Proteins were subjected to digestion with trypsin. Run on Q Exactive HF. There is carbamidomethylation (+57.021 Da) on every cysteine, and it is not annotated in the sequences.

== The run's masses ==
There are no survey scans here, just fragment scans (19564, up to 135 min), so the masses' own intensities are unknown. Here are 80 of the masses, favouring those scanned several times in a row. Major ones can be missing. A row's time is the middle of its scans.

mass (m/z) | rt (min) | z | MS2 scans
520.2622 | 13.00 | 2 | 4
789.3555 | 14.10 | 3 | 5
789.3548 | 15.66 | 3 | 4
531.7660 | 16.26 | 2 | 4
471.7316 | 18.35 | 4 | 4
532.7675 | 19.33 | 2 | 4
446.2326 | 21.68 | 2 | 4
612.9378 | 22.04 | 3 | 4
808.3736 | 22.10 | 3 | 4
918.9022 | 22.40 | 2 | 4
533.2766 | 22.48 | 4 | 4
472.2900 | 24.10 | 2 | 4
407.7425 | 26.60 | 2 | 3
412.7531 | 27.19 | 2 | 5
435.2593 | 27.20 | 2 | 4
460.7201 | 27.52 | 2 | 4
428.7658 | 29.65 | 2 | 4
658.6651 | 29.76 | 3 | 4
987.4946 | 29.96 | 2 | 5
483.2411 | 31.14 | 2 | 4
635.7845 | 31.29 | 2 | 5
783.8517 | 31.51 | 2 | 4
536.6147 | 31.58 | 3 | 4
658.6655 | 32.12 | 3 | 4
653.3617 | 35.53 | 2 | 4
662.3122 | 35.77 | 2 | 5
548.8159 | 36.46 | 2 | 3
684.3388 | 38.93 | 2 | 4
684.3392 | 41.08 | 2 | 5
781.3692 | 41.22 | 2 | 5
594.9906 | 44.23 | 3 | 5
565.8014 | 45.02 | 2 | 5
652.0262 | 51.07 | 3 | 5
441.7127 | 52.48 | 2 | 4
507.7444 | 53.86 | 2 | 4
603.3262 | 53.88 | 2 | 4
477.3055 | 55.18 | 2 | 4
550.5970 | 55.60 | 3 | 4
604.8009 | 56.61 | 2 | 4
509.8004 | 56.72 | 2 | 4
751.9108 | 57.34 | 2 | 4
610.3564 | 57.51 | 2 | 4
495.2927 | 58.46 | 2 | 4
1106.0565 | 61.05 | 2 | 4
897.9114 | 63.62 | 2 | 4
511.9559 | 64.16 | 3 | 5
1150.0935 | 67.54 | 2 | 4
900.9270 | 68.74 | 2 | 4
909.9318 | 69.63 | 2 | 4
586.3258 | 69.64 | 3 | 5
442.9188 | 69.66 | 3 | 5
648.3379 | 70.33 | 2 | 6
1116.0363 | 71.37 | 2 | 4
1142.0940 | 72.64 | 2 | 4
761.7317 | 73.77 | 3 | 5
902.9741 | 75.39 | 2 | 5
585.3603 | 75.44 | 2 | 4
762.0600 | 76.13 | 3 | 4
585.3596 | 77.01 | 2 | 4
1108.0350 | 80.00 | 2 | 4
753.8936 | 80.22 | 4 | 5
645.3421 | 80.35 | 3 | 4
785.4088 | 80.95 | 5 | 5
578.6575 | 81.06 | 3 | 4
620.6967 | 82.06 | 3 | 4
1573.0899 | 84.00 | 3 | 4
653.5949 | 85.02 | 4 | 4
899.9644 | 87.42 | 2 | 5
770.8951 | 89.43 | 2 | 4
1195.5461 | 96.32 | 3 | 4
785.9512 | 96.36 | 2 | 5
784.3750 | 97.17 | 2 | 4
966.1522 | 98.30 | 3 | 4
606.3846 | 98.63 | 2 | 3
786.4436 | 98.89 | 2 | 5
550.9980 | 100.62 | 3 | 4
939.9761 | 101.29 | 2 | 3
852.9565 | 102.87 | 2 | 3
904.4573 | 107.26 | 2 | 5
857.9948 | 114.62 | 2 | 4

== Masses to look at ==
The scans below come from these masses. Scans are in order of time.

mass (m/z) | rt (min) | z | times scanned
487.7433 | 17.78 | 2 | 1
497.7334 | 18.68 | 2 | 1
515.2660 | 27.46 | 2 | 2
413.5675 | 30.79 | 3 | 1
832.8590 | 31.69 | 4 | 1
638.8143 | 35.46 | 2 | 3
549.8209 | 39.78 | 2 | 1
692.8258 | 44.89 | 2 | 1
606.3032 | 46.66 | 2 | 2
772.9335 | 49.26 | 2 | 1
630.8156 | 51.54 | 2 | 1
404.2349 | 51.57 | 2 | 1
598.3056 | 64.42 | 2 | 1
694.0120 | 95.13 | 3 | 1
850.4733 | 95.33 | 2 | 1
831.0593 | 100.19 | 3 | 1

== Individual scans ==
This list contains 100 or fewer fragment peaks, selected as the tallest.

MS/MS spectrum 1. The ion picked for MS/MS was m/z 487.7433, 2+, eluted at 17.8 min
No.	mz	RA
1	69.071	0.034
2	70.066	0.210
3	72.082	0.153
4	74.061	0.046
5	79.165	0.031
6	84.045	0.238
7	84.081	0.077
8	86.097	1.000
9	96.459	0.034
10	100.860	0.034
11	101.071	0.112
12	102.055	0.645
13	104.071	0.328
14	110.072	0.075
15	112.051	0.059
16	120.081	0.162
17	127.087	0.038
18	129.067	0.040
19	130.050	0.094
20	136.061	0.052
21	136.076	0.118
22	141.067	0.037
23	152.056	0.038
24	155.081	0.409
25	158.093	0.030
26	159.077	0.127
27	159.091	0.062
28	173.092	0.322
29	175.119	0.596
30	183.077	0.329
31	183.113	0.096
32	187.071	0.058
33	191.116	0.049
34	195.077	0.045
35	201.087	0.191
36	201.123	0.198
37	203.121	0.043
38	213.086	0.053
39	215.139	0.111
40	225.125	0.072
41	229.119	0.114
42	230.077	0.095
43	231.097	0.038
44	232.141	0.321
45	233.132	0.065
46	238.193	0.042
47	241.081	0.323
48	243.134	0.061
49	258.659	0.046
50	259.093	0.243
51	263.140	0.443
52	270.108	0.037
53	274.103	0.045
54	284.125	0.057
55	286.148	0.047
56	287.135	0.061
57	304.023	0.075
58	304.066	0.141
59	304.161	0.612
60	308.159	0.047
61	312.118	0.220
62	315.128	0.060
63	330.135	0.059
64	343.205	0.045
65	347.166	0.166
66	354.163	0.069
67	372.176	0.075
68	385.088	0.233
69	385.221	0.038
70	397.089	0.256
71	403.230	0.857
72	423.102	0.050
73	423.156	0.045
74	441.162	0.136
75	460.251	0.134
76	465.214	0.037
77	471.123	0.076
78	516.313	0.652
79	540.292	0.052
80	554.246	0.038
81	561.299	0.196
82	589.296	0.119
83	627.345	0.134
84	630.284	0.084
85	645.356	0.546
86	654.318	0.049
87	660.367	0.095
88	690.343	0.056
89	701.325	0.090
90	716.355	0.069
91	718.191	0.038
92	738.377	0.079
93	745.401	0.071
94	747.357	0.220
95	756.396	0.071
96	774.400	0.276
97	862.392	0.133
Fragment assignments: imm L/I at 86.097; y3 at 403.230; y4 at 516.313; a1 at 102.055; y2 at 304.161; y1 at 175.119; y5 at 645.356; b2-H2O at 183.077; int EE-H2O at 241.081; a2 at 173.092; y6 at 774.400; int EE at 259.093; imm E-H2O at 84.045; b3-H2O at 312.118; int VE-CO at 201.123; b2 at 201.087; imm V at 72.082; b4-H2O at 441.162; y5-H2O at 627.345; int VE at 229.119; int EL-CO at 215.139; int EEL at 372.176; int EL-H2O at 225.125; y6-H2O at 756.396; int EEL-H2O at 354.163; int EL at 243.134; y2-NH3 at 287.135; y2-H2O at 286.148; y4++ at 258.659; y3-H2O at 385.221; int EE-CO at 231.097; b5-H2O at 554.246; y1-NH3 at 158.093
Matches:
#1 EAEELVER (firm, 99%)

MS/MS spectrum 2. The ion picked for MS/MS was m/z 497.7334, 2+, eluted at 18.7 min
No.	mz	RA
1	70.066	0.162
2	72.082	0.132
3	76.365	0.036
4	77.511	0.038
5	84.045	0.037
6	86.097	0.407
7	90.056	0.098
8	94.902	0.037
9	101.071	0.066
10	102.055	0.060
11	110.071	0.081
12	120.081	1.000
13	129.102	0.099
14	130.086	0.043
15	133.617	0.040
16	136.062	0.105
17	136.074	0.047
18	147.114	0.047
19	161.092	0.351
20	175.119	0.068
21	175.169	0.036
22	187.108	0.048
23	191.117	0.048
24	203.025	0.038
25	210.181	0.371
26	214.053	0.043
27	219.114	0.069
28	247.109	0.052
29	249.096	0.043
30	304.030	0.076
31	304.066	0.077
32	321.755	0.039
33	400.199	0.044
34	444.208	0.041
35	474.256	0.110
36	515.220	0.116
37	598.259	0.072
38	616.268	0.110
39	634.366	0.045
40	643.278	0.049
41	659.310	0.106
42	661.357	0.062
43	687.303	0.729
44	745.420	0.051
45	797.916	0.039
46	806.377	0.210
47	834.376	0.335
Fragment assignments: imm F at 120.081; b6 at 687.303; y2 at 161.092; b7 at 834.376; a7 at 806.377; b4 at 515.220; b5 at 616.268; a6 at 659.310; y1 at 90.056; b5-H2O at 598.259; int AF at 219.114; imm Q at 101.071; int AF-CO at 191.117; b3 at 400.199; b8-H2O++ at 444.208; imm Q-NH3 at 84.045
Matches:
#1 RQDDTAFAA (firm, 99%)

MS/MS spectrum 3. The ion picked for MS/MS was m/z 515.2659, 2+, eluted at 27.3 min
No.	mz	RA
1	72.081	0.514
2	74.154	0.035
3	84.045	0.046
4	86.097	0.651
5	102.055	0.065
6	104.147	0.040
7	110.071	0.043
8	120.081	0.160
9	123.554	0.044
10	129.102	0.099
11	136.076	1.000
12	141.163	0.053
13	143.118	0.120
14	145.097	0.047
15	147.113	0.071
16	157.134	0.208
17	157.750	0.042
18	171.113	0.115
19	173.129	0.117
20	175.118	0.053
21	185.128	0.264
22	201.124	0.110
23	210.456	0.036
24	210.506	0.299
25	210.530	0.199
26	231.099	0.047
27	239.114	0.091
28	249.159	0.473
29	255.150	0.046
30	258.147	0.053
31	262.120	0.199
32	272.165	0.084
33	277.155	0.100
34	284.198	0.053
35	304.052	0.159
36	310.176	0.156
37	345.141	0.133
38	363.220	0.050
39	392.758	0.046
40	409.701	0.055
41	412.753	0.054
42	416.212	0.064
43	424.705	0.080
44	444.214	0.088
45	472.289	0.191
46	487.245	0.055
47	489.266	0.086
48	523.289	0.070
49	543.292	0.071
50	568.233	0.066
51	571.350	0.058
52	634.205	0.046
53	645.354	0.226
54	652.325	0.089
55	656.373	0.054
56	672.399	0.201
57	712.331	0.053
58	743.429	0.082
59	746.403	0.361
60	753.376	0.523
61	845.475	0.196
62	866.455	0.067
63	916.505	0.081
Fragment assignments: imm Y at 136.076; imm L/I at 86.097; y6 at 753.376; imm V at 72.081; a2 at 249.159; y2 at 310.176; int TEN at 345.141; b2 at 277.155; y1-H2O at 129.102; y5 at 652.325; y1 at 147.113; y4 at 523.289; y7 at 866.455; imm E at 102.055; int TE at 231.099; imm E-H2O at 84.045
Matches:
#1 YLTENVYK (firm, 99%)

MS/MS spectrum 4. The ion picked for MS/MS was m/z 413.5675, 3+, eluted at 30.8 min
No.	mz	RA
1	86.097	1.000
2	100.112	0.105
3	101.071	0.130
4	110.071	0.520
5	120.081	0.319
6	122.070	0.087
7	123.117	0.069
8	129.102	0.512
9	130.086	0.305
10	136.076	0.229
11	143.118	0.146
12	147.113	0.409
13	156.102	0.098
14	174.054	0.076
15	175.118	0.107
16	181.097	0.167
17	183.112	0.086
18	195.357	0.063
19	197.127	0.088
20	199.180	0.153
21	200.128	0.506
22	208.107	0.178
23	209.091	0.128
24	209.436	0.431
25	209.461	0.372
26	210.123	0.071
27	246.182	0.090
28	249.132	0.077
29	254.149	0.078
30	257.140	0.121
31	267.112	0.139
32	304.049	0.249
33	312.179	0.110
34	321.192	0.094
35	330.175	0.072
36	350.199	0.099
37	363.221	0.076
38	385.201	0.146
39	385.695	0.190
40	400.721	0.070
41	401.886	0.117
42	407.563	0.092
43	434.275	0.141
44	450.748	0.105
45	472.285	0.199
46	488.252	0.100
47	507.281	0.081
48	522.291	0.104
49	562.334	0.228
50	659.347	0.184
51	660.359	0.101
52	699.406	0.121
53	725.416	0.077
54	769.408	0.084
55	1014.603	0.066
Fragment assignments: imm L/I at 86.097; imm H at 110.071; y1-H2O at 129.102; y1 at 147.113; imm F at 120.081; y1-NH3 at 130.086; b5-H2O at 562.334; y6-NH3++ at 385.695; y5 at 659.347; b2-H2O at 208.107; y6-H2O++ at 385.201; b4-H2O at 434.275; a1 at 101.071; b2-NH3 at 209.091; y7++ at 450.748; y4 at 522.291; b8-H2O++ at 488.252; b6-H2O++ at 350.199; b3-H2O at 321.192; prec-H2O+++ at 407.563; y2 at 246.182; y3++ at 197.127; y8++ at 507.281; y5++ at 330.175
Matches:
#1 QPLLQHEFVK (firm, 99%)

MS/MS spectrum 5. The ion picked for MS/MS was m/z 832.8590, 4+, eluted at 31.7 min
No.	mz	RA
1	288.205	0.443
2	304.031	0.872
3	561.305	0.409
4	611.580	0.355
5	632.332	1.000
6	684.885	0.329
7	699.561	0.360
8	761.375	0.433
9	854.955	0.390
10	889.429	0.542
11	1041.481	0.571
Fragment assignments: y6 at 632.332; b10 at 1041.481; y9 at 889.429; y2 at 288.205; y7 at 761.375; y5 at 561.305
Matches:
#1 TAM[Oxidation]STPHVAEPAENEQDEQDENGAEASADLR (tentative, 60%)

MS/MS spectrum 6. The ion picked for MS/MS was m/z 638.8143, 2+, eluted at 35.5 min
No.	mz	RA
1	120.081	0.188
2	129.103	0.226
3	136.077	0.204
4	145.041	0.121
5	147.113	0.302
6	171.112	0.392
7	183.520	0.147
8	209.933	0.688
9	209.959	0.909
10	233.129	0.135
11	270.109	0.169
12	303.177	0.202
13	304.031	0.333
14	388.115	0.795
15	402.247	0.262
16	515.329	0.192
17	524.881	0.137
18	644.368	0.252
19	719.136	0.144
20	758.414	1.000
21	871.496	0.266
Fragment assignments: y6 at 758.414; b3-H2O at 388.115; y7 at 871.496; y3 at 402.247; y5 at 644.368; y2 at 303.177; y4 at 515.329
Matches:
#1 EEM[Oxidation]INELVQR (firm, 99%)

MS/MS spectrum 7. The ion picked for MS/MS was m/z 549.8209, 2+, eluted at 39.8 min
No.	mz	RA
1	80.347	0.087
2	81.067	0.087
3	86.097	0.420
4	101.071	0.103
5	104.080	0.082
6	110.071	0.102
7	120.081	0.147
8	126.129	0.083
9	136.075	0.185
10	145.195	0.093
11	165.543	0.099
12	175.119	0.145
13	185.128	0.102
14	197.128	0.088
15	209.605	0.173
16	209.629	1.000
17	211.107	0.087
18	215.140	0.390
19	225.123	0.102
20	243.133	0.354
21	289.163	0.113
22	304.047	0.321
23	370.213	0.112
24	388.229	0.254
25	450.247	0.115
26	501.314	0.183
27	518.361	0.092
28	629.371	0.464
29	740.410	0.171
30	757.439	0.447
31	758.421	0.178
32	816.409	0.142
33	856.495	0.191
Fragment assignments: y5 at 629.371; y6 at 757.439; imm L/I at 86.097; a2 at 215.140; b2 at 243.133; y3 at 388.229; y7 at 856.495; y4 at 501.314; y6-NH3 at 740.410; y1 at 175.119; y2 at 289.163; imm Q at 101.071; b2-H2O at 225.123
Matches:
#1 ELVQQLVNR (good, 90%)

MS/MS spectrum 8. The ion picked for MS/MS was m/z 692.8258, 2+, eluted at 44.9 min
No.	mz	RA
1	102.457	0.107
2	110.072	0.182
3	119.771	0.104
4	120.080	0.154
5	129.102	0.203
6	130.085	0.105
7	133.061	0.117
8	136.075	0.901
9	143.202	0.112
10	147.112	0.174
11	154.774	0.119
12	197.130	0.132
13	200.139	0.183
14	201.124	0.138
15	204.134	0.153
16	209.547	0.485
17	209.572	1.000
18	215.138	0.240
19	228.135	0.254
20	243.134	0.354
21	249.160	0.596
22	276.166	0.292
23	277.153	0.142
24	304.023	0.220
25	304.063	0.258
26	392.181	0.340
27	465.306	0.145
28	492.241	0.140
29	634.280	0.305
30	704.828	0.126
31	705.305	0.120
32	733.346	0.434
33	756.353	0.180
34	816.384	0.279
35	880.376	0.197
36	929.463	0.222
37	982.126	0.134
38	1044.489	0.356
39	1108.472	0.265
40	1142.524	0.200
Fragment assignments: imm Y at 136.075; a2 at 249.160; y6 at 733.346; y9-CH4SO at 1044.489; b3 at 392.181; y5 at 634.280; y2 at 276.166; y7-CH4SO at 816.384; y8-CH4SO at 929.463; y7 at 880.376; b2 at 277.153
Matches:
#1 YLDLM[Oxidation]VNDETR (firm, 99%)

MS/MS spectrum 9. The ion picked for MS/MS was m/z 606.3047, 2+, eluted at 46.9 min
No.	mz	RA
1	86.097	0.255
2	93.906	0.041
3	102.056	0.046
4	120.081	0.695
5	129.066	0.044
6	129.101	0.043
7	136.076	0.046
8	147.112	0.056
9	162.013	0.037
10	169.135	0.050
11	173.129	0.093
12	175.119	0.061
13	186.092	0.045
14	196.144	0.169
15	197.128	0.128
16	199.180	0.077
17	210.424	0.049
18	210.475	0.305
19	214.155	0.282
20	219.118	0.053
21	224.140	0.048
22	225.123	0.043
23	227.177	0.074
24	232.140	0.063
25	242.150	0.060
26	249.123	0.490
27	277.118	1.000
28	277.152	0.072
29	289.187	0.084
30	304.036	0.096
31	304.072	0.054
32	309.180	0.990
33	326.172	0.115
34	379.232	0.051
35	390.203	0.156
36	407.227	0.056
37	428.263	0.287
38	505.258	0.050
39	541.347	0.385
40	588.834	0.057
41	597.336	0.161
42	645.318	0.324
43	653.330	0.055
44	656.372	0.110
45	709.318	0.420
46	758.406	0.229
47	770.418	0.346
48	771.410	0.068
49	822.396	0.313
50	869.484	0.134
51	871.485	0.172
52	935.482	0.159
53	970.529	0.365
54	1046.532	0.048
Fragment assignments: b2 at 277.118; imm F at 120.081; a2 at 249.123; y7 at 709.318; y7-CH4SO at 645.318; y8 at 822.396; imm L/I at 86.097; y8-CH4SO at 758.406; y9-CH4SO at 871.485; y9 at 935.482; b3 at 390.203; y3 at 289.187; y1 at 147.112; y5 at 505.258; y10-H2O at 1046.532; imm E at 102.056; y1-H2O at 129.101
Matches:
#1 FEILGM[Oxidation]TDAAK (firm, 99%)

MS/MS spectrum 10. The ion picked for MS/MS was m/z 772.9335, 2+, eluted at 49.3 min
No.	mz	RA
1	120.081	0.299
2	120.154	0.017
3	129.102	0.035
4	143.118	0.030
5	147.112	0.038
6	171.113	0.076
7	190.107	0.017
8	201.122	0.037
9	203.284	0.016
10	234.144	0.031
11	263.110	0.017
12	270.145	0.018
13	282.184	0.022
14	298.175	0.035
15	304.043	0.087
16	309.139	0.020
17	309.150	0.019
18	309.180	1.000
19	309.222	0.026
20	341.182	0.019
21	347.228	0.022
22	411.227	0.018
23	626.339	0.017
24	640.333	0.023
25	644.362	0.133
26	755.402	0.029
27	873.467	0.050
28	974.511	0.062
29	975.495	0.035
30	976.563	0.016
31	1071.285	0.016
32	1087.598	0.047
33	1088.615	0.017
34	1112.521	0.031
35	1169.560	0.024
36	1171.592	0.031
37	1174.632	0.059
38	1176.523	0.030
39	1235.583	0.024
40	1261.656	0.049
Fragment assignments: y6 at 644.362; b2 at 171.113; y9 at 974.511; y11 at 1174.632; y8 at 873.467; y12 at 1261.656; y10 at 1087.598; y1 at 147.112; y1-H2O at 129.102; y2 at 234.144; a2 at 143.118; y3 at 347.228
Matches:
#1 VALSSLTTQPAEISK (firm, 99%)

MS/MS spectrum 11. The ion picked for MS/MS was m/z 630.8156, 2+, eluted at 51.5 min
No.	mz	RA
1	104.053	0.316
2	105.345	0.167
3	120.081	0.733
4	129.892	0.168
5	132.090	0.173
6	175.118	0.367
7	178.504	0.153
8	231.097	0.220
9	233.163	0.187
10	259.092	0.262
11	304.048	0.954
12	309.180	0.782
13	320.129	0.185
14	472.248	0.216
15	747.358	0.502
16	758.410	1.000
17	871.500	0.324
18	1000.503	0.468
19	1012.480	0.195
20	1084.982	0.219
Fragment assignments: y6 at 758.410; y1 at 175.118; y7 at 871.500; imm M at 104.053; b2 at 259.092; a2 at 231.097
Matches:
#1 EEMINELVQR (good, 90%)

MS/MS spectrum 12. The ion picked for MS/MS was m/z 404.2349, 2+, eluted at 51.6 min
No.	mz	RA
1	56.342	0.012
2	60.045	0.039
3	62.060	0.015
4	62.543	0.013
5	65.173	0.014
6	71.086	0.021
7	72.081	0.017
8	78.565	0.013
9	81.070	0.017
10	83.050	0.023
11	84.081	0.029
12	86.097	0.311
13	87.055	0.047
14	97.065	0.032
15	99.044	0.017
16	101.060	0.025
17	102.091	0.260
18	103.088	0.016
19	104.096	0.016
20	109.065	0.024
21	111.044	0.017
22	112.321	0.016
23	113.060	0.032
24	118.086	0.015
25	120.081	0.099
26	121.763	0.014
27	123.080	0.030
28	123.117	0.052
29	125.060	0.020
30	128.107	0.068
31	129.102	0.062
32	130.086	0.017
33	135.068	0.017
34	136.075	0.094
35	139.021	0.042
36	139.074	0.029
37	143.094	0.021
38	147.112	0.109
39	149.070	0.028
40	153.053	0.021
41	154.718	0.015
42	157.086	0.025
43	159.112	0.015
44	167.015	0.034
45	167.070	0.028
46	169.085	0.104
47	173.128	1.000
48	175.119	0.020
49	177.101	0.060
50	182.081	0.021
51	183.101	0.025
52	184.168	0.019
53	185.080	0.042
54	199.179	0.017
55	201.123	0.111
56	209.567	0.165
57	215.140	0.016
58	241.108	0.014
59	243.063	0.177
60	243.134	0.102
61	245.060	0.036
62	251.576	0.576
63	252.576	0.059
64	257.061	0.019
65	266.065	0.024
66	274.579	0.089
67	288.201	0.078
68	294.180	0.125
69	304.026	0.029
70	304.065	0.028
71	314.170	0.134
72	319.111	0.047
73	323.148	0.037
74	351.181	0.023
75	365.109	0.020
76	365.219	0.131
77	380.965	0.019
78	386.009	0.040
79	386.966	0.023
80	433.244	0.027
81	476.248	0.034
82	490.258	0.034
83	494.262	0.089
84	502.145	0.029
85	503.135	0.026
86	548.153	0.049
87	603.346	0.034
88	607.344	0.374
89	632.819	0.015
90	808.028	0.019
Fragment assignments: a2 at 173.128; y5 at 607.344; imm L/I at 86.097; int LEA at 314.170; y3 at 365.219; y2 at 294.180; b2 at 201.123; y1 at 147.112; int LE at 243.134; imm F at 120.081; y4 at 494.262; y1-H2O at 129.102; a1 at 60.045; y4-H2O at 476.248; imm K-NH3 at 84.081; y1-NH3 at 130.086; int LE-CO at 215.140
Matches:
#1 SILEAFK (tentative, 45%)
#2 SLIEAFK (tentative, 45%)
#3 SILEFAK (speculative, 10%)

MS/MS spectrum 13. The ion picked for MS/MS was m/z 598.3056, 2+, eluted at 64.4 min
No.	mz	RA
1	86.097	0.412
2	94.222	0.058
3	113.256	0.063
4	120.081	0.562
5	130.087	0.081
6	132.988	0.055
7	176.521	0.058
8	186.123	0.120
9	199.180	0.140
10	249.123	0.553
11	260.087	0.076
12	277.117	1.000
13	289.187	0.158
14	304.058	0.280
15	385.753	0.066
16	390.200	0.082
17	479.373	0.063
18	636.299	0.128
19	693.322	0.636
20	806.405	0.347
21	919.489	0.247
Relative to scan 9, the neutral mass is about 16.00 Da lighter. Recurring here: scan 9's b2, b3 and y3. Shifted by that mass: scan 9's y7 to 693.322, y8 to 806.405, y9 to 919.489.
Fragment assignments: b2 at 277.117; y7 at 693.322; imm F at 120.081; a2 at 249.123; imm L/I at 86.097; y8 at 806.405; y9 at 919.489; y3 at 289.187; y6 at 636.299; b3 at 390.200; y1-NH3 at 130.087
Matches:
#1 FEILGMTDAAK (firm, 99%)

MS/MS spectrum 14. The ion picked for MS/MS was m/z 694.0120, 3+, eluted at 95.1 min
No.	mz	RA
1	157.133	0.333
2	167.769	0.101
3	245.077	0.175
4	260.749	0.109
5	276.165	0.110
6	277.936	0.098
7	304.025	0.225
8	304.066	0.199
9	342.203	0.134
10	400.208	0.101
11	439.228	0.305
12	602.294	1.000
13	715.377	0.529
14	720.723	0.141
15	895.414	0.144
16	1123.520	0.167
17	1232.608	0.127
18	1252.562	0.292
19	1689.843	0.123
Fragment assignments: y4 at 602.294; y5 at 715.377; a2 at 157.133; y3 at 439.228; b11 at 1252.562; int ED at 245.077; b10 at 1123.520; b8 at 895.414; y2 at 276.165
Matches:
#1 ALEDIHESIDELLYYTR (good, 90%)

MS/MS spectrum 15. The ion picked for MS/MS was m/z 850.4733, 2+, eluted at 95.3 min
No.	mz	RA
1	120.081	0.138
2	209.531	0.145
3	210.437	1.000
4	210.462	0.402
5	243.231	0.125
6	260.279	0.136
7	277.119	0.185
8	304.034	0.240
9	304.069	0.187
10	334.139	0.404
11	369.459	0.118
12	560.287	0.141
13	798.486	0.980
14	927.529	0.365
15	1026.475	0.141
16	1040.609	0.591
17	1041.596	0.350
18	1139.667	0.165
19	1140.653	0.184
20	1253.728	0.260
Fragment assignments: y8 at 798.486; y10 at 1040.609; b3 at 334.139; y9 at 927.529; y12 at 1253.728; b2 at 277.119; y11 at 1139.667; imm F at 120.081
Matches:
#1 FEGLNVLEPLAATGLR (good, 90%)

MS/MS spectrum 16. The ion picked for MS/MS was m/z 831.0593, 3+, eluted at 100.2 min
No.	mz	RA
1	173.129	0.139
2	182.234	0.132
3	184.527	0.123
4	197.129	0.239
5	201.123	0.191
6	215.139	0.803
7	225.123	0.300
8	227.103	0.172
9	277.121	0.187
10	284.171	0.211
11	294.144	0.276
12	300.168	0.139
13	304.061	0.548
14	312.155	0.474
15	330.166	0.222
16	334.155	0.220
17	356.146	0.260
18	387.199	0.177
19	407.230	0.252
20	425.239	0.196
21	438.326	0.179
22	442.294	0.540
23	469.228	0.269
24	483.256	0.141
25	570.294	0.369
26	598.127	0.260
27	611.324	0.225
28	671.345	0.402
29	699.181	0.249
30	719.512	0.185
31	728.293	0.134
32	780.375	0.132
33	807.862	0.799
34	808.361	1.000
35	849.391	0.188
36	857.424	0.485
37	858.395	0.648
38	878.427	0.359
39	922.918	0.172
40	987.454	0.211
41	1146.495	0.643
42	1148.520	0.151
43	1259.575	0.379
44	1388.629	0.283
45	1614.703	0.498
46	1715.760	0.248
Fragment assignments: y13++ M+1 at 808.361; a2 at 215.139; y13++ at 807.862; y14++ at 858.395; y9 at 1146.495; y13 at 1614.703; y7 at 857.424; b3-H2O at 312.155; y6 at 671.345; y10 at 1259.575; y5 at 570.294; b2-H2O at 225.123; y11 at 1388.629; int PEEI at 469.228; int PEE at 356.146; y14 at 1715.760; b5-H2O at 611.324; b3 at 330.166; int WF at 334.155; y2 at 284.171; b4-H2O at 425.239; int IS at 201.123; y14-H2O++ at 849.391; int SLW at 387.199; y15-H2O++ at 922.918; int PE at 227.103; int IS-CO at 173.129; int LW at 300.168
Matches:
#1 EISLWFTPEEICEWTSAQHK (firm, 99%)

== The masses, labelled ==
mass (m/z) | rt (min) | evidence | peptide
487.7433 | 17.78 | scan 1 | EAEELVER
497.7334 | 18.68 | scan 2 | RQDDTAFAA
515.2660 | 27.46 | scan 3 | YLTENVYK
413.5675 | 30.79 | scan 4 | QPLLQHEFVK
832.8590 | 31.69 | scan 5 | TAM[Oxidation]STPHVAEPAENEQDEQDENGAEASADLR (uncertain)
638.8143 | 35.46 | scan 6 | EEM[Oxidation]INELVQR
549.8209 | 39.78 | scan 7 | ELVQQLVNR
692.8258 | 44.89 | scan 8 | YLDLM[Oxidation]VNDETR
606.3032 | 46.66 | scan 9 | FEILGM[Oxidation]TDAAK
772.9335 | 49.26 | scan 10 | VALSSLTTQPAEISK
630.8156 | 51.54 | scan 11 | EEMINELVQR
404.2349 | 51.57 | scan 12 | SILEAFK (I or L uncertain)
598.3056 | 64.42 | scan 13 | FEILGMTDAAK
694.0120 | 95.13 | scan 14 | ALEDIHESIDELLYYTR
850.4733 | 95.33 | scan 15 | FEGLNVLEPLAATGLR
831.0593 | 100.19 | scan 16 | EISLWFTPEEICEWTSAQHK